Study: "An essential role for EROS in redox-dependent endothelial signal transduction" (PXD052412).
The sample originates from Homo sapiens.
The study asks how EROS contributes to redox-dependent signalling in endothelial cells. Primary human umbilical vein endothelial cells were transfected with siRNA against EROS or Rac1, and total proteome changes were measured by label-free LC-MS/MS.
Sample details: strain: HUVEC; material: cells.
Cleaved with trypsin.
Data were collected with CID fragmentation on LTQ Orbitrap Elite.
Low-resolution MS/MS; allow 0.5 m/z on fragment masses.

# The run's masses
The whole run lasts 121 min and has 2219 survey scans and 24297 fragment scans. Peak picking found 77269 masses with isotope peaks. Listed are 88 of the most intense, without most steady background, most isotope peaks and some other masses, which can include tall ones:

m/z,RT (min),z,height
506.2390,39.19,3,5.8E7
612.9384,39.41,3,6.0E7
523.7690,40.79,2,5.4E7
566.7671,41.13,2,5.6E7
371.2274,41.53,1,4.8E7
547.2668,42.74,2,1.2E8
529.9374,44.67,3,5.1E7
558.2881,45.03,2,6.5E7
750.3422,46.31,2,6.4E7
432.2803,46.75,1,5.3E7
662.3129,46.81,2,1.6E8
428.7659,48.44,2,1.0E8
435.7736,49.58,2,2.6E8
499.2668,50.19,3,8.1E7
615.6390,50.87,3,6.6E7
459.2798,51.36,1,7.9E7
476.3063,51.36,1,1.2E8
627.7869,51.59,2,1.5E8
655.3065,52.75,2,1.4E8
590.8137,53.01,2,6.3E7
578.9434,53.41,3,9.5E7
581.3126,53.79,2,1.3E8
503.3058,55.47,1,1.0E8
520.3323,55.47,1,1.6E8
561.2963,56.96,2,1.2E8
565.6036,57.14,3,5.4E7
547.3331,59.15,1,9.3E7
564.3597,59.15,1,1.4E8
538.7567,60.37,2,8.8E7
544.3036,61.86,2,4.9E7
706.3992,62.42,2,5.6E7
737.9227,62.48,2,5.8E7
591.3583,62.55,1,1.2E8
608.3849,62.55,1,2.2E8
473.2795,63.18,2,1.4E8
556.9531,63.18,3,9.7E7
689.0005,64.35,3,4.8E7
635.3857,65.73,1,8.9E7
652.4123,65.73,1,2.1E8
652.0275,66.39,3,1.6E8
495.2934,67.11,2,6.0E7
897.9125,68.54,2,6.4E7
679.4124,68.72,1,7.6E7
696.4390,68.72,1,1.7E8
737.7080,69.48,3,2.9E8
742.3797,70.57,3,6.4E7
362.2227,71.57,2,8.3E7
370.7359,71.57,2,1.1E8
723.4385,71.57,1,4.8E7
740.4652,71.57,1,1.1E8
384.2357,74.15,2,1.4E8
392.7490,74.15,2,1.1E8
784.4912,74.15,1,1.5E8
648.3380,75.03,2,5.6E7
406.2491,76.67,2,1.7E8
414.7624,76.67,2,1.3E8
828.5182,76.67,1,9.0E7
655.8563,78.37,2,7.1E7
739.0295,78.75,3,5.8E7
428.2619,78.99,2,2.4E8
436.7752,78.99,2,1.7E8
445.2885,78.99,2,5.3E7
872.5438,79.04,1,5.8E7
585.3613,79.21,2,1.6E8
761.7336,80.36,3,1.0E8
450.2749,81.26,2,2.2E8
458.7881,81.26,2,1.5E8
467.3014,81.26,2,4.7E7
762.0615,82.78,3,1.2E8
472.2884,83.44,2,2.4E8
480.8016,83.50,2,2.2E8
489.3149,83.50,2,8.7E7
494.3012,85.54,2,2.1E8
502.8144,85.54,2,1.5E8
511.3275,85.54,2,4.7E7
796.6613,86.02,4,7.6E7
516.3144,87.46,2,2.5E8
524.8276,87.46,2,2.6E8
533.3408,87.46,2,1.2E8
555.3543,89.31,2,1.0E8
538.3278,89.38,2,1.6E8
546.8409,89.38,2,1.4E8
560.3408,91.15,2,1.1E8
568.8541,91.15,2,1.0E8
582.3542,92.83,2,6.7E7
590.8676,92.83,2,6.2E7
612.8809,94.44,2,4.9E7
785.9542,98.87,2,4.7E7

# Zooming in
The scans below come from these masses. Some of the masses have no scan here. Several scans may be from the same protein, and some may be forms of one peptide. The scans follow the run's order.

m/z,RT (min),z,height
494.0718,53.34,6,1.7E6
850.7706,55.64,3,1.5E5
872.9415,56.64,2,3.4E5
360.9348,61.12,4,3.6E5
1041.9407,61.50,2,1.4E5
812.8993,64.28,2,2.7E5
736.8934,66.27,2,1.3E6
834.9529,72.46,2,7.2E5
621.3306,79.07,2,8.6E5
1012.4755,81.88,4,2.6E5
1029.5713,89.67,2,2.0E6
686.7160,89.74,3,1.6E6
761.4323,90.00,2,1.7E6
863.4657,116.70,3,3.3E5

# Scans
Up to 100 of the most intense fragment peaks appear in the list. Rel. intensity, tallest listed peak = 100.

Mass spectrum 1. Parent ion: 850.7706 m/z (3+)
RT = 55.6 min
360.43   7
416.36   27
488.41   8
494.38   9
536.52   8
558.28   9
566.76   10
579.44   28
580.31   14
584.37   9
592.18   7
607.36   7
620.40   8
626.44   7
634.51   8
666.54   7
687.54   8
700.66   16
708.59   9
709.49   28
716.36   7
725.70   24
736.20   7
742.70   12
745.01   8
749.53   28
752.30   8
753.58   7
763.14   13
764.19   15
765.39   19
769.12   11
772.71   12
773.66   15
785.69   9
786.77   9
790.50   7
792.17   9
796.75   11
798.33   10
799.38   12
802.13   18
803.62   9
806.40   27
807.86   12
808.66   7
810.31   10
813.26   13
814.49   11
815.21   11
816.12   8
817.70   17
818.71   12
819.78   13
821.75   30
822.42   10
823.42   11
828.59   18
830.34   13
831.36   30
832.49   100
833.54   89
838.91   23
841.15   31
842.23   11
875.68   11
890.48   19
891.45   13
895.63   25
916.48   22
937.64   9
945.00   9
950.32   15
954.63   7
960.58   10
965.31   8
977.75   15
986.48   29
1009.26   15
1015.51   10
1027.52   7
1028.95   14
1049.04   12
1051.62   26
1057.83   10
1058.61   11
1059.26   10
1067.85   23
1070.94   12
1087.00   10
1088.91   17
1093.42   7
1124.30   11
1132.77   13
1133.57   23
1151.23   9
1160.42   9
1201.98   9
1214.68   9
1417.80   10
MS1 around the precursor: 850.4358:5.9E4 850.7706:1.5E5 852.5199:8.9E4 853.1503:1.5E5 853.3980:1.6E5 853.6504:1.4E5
Peptide call: unidentified

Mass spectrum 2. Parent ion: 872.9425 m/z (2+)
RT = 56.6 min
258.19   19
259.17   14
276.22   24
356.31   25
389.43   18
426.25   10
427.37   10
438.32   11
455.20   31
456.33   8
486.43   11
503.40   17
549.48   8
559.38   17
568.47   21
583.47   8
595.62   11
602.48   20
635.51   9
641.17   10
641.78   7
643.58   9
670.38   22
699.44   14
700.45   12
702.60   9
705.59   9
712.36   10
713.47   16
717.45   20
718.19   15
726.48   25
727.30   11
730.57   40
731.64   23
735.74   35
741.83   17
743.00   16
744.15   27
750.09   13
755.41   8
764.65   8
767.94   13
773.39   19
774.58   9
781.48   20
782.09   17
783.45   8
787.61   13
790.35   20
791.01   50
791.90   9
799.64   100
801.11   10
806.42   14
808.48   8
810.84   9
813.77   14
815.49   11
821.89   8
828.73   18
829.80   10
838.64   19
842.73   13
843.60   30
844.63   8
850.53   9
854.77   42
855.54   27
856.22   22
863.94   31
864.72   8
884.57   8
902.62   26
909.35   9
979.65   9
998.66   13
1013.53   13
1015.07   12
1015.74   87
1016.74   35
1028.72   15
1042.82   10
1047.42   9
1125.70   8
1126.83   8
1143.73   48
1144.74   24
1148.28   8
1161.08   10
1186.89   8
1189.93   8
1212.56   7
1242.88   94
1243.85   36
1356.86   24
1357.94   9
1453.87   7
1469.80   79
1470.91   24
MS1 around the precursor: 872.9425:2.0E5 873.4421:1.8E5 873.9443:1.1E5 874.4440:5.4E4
Peptide call: SLDKDGTGQIQVNIQE (99%)
Protein: Calpain small subunit 1 (CAPNS1, P04632)
Ion assignments:
799.64: b(15) 2+
1242.88: b(12)
1015.74: b(10)
1469.80: b(14)
1143.73: b(11)
730.57: y(6)
1243.85: b(12) isotope
1016.74: b(10) isotope
735.74: b(14) 2+
863.94: precursor-H2O 2+
843.60: y(7)
902.62: b(9)
1470.91: b(14) isotope
1356.86: b(13)
1144.74: b(11) isotope
276.22: y(2)
731.64: y(6) isotope
717.45: b(7)
602.48: y(5)
389.43: y(3)
503.40: y(4)
559.38: b(5)
713.47: y(6)-NH3
1028.72: y(9)
699.44: b(7)-H2O
998.66: b(10)-NH3
486.43: y(4)-NH3
427.37: b(4)-NH3
1357.94: b(13) isotope
844.63: y(7) isotope
1125.70: b(11)-H2O
884.57: b(9)-H2O
1186.89: y(11)

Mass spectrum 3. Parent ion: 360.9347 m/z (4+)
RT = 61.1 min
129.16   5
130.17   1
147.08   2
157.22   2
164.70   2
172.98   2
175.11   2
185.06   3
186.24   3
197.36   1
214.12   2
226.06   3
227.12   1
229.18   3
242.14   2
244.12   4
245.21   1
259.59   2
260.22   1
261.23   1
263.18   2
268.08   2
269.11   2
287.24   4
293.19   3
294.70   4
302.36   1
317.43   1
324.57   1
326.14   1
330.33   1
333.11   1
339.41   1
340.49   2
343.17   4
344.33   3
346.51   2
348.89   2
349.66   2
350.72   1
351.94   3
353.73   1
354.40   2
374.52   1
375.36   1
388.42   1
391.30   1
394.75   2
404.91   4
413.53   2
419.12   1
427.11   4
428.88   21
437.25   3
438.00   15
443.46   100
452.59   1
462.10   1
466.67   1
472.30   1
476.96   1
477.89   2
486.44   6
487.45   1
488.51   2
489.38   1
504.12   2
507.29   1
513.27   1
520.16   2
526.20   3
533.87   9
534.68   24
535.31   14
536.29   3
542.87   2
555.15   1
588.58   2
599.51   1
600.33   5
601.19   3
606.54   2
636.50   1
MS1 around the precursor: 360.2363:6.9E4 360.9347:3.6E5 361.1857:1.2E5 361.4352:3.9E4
Peptide call: LKMPDMHVNMPK (90%) or GTGRGGGGGGGGGAPRGR (5%)
Different peptides fit this precursor.
Ion assignments, assuming the first:
443.46: y(11) 3+
534.68: y(9) 2+
428.88: y(7) 2+
533.87: b(9) 2+
486.44: y(8) 2+
600.33: y(10) 2+
244.12: y(2)
242.14: b(2)

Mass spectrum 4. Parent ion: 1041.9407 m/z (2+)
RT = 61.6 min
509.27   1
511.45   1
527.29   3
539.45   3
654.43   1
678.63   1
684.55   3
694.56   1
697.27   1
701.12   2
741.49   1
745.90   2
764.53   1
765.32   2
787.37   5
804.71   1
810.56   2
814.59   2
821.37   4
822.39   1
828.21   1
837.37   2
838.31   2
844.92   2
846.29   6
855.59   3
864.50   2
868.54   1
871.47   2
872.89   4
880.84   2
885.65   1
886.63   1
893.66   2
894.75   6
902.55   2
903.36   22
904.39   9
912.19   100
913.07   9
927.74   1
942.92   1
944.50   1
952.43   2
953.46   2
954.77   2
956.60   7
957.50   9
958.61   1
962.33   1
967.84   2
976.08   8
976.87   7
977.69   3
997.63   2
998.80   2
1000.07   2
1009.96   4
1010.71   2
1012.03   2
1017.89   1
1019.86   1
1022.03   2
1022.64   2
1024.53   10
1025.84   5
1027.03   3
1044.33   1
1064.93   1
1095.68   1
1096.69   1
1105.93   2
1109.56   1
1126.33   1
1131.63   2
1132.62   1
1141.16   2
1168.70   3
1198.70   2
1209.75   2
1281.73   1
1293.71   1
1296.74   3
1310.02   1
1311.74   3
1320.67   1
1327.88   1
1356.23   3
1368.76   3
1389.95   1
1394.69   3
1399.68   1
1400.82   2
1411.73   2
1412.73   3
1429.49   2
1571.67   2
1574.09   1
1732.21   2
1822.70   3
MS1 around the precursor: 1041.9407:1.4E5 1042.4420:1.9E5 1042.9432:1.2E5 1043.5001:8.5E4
Peptide call: LFPNSLDQTDMHGDSEYN (99%)
Protein: Calreticulin (CALR, P27797)
Ion assignments:
912.19: y(16) 2+
787.37: b(7)
821.37: y(7)
1822.70: y(16)
684.55: y(6)
822.39: y(7) isotope

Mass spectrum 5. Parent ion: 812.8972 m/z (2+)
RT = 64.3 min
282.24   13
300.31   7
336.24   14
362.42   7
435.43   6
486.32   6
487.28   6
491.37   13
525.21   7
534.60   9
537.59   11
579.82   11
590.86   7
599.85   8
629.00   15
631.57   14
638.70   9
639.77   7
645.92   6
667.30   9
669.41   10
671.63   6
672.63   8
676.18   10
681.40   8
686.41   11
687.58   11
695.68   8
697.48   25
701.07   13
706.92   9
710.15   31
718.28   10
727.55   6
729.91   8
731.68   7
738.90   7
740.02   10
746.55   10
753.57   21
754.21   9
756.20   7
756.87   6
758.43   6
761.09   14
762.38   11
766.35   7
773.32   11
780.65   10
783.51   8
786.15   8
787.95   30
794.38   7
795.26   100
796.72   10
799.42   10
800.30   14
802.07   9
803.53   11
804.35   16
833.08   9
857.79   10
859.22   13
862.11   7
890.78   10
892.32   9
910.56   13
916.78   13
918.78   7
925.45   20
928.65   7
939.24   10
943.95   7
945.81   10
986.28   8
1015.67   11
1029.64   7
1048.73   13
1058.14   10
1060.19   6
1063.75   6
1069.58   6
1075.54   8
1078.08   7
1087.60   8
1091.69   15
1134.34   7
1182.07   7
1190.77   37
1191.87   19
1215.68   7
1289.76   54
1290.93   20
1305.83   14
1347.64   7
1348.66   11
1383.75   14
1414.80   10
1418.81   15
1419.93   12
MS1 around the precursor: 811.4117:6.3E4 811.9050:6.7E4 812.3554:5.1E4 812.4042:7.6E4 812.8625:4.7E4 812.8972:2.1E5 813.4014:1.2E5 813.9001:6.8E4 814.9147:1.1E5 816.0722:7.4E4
Peptide call: IKWGDAGAEYVVEST (99%)
Protein: Glyceraldehyde-3-phosphate dehydrogenase (GAPDH, P04406)
Ion assignments:
1289.76: b(12)
1190.77: b(11)
710.15: b(13) 2+
697.48: y(6)
1290.93: b(12) isotope
1191.87: b(11) isotope
1091.69: b(10)
1418.81: b(13)
336.24: y(3)
1383.75: y(13)
910.56: b(9)-H2O
1419.93: b(13) isotope
799.42: b(8)
928.65: b(9)
435.43: y(4)

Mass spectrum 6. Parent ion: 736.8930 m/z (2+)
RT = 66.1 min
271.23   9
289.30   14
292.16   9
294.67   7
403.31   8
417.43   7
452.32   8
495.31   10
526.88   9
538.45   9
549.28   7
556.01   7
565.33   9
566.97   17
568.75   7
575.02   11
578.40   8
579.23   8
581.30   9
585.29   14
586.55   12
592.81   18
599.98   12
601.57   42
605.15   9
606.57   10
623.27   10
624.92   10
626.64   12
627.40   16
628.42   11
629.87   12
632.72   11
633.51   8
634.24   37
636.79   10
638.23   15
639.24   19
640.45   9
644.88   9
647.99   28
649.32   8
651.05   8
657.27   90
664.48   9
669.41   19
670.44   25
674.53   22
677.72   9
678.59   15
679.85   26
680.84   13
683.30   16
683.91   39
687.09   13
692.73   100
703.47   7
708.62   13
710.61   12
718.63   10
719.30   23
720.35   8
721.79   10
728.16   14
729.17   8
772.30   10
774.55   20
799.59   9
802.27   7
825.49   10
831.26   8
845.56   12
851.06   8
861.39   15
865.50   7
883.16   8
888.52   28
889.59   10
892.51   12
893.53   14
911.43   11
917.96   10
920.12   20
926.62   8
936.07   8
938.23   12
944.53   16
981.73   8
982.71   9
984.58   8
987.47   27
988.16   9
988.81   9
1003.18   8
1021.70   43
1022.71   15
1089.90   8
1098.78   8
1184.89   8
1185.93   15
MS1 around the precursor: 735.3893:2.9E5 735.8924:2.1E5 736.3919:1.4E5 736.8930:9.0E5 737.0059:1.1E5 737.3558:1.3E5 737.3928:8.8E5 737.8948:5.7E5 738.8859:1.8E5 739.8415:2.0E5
Peptide call: LASTLVHLGEYQAA (99%)
Protein: Clathrin heavy chain 1 (CLTC, Q00610) (or a close relative)
Ion assignments:
692.73: b(13) 2+
657.27: b(12) 2+
1021.70: b(10)
601.57: y(11) 2+
888.52: y(8)
987.47: y(9)
1022.71: b(10) isotope
638.23: y(6)
585.29: b(6)
289.30: y(3)
728.16: precursor-H2O 2+
892.51: b(9)
889.59: y(8) isotope
581.30: y(5)
271.23: y(3)-H2O
1184.89: b(11)
452.32: y(4)

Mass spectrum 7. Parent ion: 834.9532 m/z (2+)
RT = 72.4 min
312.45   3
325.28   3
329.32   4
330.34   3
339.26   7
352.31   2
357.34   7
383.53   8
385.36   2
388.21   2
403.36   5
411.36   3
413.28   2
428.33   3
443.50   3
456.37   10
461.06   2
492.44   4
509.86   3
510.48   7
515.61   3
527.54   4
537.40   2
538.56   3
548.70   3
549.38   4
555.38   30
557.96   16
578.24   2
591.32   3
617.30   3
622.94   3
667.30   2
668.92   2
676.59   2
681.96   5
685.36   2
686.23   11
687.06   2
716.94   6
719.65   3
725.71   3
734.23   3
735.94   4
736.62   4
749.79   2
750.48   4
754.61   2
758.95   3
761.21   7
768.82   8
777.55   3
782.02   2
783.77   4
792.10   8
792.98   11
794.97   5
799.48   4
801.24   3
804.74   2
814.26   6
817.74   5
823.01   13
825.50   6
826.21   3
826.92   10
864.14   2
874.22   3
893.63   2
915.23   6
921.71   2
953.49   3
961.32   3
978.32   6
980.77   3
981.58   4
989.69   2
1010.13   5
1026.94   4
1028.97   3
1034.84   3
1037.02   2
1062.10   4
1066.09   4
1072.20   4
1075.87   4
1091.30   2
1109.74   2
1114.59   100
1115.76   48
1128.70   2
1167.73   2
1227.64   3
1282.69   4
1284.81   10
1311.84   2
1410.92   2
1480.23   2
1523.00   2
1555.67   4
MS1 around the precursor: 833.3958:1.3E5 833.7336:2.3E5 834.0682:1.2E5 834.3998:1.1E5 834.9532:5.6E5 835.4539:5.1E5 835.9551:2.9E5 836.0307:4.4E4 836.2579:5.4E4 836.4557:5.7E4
Peptide call: VVVSGLPPSGSWQDLK (99%)
Protein: Serine/arginine-rich splicing factor 1 (SRSF1, Q07955)
Ion assignments:
1114.59: y(10)
1115.76: y(10) isotope
555.38: b(6)
557.96: y(10) 2+
686.23: y(13) 2+
1284.81: y(12)
826.92: precursor-NH3 2+
1227.64: y(11)
385.36: b(4)
537.40: b(6)-H2O
893.63: b(10)

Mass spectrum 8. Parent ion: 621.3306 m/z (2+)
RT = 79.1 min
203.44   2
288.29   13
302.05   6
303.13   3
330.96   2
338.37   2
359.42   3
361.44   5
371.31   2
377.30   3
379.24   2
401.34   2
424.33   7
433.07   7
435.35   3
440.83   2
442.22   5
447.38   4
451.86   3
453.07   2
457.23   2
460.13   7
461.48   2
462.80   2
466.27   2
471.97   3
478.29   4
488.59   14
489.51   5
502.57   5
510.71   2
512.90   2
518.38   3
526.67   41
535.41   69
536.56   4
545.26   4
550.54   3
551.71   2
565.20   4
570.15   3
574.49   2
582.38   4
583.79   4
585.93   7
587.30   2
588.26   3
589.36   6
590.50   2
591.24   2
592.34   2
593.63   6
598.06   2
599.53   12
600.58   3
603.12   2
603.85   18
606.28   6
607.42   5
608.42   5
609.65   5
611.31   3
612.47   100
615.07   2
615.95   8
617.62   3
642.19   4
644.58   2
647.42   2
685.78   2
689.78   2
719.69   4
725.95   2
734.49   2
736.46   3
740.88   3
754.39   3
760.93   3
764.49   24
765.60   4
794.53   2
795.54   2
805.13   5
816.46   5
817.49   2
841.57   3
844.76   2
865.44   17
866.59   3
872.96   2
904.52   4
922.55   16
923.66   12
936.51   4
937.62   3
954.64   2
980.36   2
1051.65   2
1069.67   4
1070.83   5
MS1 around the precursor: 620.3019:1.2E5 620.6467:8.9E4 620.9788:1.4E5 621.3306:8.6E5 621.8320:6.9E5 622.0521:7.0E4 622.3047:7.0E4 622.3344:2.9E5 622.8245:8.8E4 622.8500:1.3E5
Peptide call: (-17.03)-QLIPGDEFALR (95%)
Protein: Insulin gene enhancer protein ISL-1 (ISL1, P61371)
Ion assignments:
612.47: precursor-H2O 2+
865.44: b(8)-H2O
288.29: y(2)
589.36: b(6)-H2O
936.51: b(9)-H2O
904.52: y(8)
736.46: b(7)
435.35: b(4)
866.59: b(8)-H2O isotope
590.50: b(6)-H2O isotope

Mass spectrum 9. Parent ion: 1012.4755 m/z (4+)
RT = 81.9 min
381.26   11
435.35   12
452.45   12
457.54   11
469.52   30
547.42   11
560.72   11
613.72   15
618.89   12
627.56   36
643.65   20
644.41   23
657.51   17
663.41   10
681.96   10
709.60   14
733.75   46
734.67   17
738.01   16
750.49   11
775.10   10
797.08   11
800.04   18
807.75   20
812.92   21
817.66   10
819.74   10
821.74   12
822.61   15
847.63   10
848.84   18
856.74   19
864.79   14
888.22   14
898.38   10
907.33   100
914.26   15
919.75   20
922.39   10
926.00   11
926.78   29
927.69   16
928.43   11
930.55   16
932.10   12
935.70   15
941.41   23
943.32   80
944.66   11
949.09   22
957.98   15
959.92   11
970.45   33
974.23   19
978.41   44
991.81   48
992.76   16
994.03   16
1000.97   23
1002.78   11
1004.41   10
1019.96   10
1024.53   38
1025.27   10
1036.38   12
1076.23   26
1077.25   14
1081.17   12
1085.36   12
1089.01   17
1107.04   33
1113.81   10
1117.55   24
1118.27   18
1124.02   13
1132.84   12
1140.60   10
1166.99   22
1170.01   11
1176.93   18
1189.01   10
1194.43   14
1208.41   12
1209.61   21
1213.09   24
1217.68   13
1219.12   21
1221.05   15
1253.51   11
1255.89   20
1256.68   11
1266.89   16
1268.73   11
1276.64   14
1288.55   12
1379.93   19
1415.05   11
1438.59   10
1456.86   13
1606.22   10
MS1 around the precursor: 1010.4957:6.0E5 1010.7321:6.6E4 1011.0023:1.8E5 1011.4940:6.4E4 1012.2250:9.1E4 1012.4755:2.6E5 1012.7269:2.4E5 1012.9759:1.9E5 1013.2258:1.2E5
Peptide call: AYSQEEITQGFEETGDTLYAPYSTHFQLQN(+0.98)QPPQK (35%) or AYSQEEITQGFEETGDTLYAPYSTHFQLQ(+0.98)NQPPQK (15%) or AYSQEEITQGFEETGDTLYAPYSTHFQ(+0.98)LQNQPPQK (15%) or AYSQEEITQGFEETGDTLYAPYSTHFQLQNQ(+0.98)PPQK (10%)
These differ only in where the modification sits.
Protein: Retinoic acid-induced protein 3 (GPRC5A, Q8NFJ5), if the peptide is right
Ion assignments, assuming the first:
907.33: y(15) 2+
991.81: b(18)-H2O 2+
733.75: y(12) 2+
1024.53: y(17) 2+
469.52: y(4)
1117.55: b(20) 2+
1217.68: y(21) 2+
1081.17: y(18) 2+
922.39: b(8)
1189.01: y(20) 2+

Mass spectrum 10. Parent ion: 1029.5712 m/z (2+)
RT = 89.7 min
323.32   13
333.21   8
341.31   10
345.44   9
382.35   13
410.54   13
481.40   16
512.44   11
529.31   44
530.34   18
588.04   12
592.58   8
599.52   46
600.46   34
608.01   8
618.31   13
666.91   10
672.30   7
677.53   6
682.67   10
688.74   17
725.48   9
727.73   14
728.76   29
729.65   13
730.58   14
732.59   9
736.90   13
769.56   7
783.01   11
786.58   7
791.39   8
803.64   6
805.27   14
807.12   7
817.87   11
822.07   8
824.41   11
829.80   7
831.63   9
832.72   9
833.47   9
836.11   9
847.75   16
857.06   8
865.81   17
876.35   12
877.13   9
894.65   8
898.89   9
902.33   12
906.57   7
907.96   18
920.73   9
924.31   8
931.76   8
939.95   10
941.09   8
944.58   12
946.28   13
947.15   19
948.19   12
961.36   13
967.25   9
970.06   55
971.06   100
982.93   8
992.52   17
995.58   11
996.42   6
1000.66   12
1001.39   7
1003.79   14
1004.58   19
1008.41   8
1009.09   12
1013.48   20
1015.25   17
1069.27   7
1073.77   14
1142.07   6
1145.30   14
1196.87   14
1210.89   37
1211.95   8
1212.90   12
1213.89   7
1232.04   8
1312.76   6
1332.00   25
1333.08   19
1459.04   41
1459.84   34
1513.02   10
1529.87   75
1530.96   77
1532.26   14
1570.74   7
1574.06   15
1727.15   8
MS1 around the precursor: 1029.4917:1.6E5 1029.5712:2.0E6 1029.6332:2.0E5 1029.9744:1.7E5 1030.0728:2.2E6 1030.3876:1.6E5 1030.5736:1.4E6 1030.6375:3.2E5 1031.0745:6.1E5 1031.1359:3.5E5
Peptide call: VETGVLKPGMVVTFAPVNVT (99%)
Protein: Elongation factor 1-alpha 1 (EEF1A1, P68104) (or a close relative)
Ion assignments:
1530.96: b(15) isotope
1529.87: b(15)
970.06: b(19) 2+
599.52: b(6)
529.31: y(5)
1459.04: b(14)
1210.89: b(12)
1332.00: y(13)
1333.08: y(13) isotope
530.34: y(5) isotope
727.73: b(7)
730.58: y(14) 2+ or y(7)-NH3
995.58: b(10)-NH3
824.41: b(8)
512.44: y(5)-NH3
1513.02: b(15)-NH3
831.63: y(8)-NH3
1211.95: b(12) isotope
333.21: y(3)
906.57: y(18)-H2O 2+
996.42: b(10)-NH3 isotope

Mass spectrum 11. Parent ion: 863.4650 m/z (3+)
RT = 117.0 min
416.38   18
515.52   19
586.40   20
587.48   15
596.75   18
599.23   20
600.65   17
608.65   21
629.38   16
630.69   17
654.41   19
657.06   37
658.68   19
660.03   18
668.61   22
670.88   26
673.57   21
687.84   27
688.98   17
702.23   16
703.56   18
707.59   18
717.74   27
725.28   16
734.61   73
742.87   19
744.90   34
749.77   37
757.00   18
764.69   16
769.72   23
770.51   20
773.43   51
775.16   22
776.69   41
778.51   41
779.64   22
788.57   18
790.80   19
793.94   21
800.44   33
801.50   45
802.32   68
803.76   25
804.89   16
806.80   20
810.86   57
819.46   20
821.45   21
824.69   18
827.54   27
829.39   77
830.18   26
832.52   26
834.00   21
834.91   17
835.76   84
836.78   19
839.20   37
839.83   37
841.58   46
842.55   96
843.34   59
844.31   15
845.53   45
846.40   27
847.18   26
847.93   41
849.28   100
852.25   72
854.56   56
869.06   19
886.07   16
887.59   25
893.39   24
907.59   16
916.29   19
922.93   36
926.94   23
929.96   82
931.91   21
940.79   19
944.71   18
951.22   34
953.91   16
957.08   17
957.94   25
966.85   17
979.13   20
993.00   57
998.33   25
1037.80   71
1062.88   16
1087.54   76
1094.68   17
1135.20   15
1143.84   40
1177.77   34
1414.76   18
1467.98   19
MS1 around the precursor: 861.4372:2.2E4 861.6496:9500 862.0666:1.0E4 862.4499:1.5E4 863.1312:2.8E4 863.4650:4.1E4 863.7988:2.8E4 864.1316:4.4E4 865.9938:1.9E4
Peptide call: IVVQ(+0.98)GEPGDEFFIILEGSAAVLQR (30%) or IVVQGEPGDEFFIILEGSAAVLQR picked at isotope +1 (25%)
Deamidation and a 13C precursor both add about 1 Da.
Protein: cAMP-dependent protein kinase type I-alpha regulatory subunit (PRKAR1A, P10644), if the peptide is right
Ion assignments, assuming the first:
1087.54: b(21) 2+
1037.80: b(20) 2+
993.00: b(19)-H2O 2+
773.43: b(14) 2+
801.50: y(8)
1143.84: b(22) 2+
922.93: b(17) 2+
586.40: y(5)
515.52: y(4)
416.38: y(3)

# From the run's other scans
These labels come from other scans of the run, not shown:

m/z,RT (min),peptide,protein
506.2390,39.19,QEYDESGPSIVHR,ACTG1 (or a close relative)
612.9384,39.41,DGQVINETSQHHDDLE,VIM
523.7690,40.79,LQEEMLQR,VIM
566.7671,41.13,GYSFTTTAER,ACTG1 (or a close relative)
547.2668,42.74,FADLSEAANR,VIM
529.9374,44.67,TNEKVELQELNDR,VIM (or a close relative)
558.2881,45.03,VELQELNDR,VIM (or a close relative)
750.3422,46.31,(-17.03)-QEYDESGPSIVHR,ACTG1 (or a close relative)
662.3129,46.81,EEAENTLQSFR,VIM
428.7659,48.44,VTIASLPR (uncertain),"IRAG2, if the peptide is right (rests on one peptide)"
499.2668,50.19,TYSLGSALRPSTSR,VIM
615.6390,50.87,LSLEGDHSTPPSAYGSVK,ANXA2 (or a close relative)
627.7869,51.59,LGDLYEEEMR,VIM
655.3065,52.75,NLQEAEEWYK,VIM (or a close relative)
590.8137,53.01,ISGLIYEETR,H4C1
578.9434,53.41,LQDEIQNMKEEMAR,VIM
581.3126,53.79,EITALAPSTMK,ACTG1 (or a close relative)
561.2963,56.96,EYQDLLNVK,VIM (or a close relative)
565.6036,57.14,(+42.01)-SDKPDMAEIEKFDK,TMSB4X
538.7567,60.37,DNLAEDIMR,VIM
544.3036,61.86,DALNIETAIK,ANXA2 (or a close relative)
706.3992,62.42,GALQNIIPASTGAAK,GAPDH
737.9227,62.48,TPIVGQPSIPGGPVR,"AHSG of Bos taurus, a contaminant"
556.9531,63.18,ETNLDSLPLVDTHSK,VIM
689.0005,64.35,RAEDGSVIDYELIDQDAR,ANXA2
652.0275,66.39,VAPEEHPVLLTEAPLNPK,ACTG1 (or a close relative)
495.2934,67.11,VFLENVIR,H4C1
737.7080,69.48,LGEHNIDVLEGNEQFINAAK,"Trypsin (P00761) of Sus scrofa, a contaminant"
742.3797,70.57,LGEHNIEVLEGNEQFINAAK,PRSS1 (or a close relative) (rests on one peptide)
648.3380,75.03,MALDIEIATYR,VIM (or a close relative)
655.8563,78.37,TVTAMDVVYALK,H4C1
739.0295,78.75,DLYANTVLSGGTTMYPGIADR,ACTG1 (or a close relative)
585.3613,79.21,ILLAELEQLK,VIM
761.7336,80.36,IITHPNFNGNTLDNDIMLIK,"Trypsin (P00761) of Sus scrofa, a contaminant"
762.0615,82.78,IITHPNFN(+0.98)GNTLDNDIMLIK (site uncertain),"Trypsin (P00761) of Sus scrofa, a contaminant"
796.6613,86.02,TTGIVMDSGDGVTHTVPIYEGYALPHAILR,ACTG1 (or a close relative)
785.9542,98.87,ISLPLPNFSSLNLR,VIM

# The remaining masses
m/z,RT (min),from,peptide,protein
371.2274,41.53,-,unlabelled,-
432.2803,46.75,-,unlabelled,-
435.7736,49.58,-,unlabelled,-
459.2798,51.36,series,"probably an ethoxylated polymer, in a series with steps of C2H4O",-
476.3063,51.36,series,"probably an ethoxylated polymer, in a series with steps of C2H4O",-
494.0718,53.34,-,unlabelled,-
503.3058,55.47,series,"probably an ethoxylated polymer, in a series with steps of C2H4O",-
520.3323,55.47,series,"probably an ethoxylated polymer, in a series with steps of C2H4O",-
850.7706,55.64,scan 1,unlabelled,-
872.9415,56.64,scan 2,SLDKDGTGQIQVNIQE,CAPNS1
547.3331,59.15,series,"probably an ethoxylated polymer, in a series with steps of C2H4O",-
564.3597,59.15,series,"probably an ethoxylated polymer, in a series with steps of C2H4O",-
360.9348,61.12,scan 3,LKMPDMHVNMPK,-
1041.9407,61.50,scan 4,LFPNSLDQTDMHGDSEYN,CALR
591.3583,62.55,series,"probably an ethoxylated polymer, in a series with steps of C2H4O",-
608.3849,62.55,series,"probably an ethoxylated polymer, in a series with steps of C2H4O",-
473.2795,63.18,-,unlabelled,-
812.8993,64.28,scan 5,IKWGDAGAEYVVEST,GAPDH
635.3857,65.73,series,"probably an ethoxylated polymer, in a series with steps of C2H4O",-
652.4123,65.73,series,"probably an ethoxylated polymer, in a series with steps of C2H4O",-
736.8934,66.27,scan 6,LASTLVHLGEYQAA,CLTC (or a close relative)
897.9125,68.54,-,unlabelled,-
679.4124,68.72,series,"probably an ethoxylated polymer, in a series with steps of C2H4O",-
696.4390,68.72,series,"probably an ethoxylated polymer, in a series with steps of C2H4O",-
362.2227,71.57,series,"probably an ethoxylated polymer, in a series with steps of C2H4O",-
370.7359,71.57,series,"probably an ethoxylated polymer, in a series with steps of C2H4O",-
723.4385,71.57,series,"probably an ethoxylated polymer, in a series with steps of C2H4O",-
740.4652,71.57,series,"probably an ethoxylated polymer, in a series with steps of C2H4O",-
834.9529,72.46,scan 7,VVVSGLPPSGSWQDLK,SRSF1
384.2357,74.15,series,"probably an ethoxylated polymer, in a series with steps of C2H4O",-
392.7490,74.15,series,"probably an ethoxylated polymer, in a series with steps of C2H4O",-
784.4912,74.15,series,"probably an ethoxylated polymer, in a series with steps of C2H4O",-
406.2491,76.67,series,"probably an ethoxylated polymer, in a series with steps of C2H4O",-
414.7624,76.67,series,"probably an ethoxylated polymer, in a series with steps of C2H4O",-
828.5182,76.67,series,"probably an ethoxylated polymer, in a series with steps of C2H4O",-
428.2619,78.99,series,"probably an ethoxylated polymer, in a series with steps of C2H4O",-
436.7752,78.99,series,"probably an ethoxylated polymer, in a series with steps of C2H4O",-
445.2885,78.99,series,"probably an ethoxylated polymer, in a series with steps of C2H4O",-
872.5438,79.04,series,"probably an ethoxylated polymer, in a series with steps of C2H4O",-
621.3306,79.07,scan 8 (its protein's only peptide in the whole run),(-17.03)-QLIPGDEFALR,ISL1 (rests on one peptide)
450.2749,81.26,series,"probably an ethoxylated polymer, in a series with steps of C2H4O",-
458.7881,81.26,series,"probably an ethoxylated polymer, in a series with steps of C2H4O",-
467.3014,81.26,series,"probably an ethoxylated polymer, in a series with steps of C2H4O",-
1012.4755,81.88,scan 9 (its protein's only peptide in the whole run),AYSQEEITQGFEETGDTLYAPYSTHFQLQN(+0.98)QPPQK (only a guess),"GPRC5A, if the peptide is right (rests on one peptide)"
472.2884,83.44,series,"probably an ethoxylated polymer, in a series with steps of C2H4O",-
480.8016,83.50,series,"probably an ethoxylated polymer, in a series with steps of C2H4O",-
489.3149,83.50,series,"probably an ethoxylated polymer, in a series with steps of C2H4O",-
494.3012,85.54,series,"probably an ethoxylated polymer, in a series with steps of C2H4O",-
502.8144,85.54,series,"probably an ethoxylated polymer, in a series with steps of C2H4O",-
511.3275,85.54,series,"probably an ethoxylated polymer, in a series with steps of C2H4O",-
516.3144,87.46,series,"probably an ethoxylated polymer, in a series with steps of C2H4O",-
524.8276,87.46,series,"probably an ethoxylated polymer, in a series with steps of C2H4O",-
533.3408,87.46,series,"probably an ethoxylated polymer, in a series with steps of C2H4O",-
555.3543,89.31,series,"probably an ethoxylated polymer, in a series with steps of C2H4O",-
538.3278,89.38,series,"probably an ethoxylated polymer, in a series with steps of C2H4O",-
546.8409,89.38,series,"probably an ethoxylated polymer, in a series with steps of C2H4O",-
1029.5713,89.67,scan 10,VETGVLKPGMVVTFAPVNVT,EEF1A1 (or a close relative)
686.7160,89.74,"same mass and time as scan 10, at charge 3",VETGVLKPGMVVTFAPVNVT,EEF1A1 (or a close relative)
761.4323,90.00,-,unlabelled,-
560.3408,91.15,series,"probably an ethoxylated polymer, in a series with steps of C2H4O",-
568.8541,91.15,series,"probably an ethoxylated polymer, in a series with steps of C2H4O",-
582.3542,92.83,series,"probably an ethoxylated polymer, in a series with steps of C2H4O",-
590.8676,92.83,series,"probably an ethoxylated polymer, in a series with steps of C2H4O",-
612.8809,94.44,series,"probably an ethoxylated polymer, in a series with steps of C2H4O",-
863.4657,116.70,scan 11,IVVQ(+0.98)GEPGDEFFIILEGSAAVLQR (only a guess),"PRKAR1A, if the peptide is right"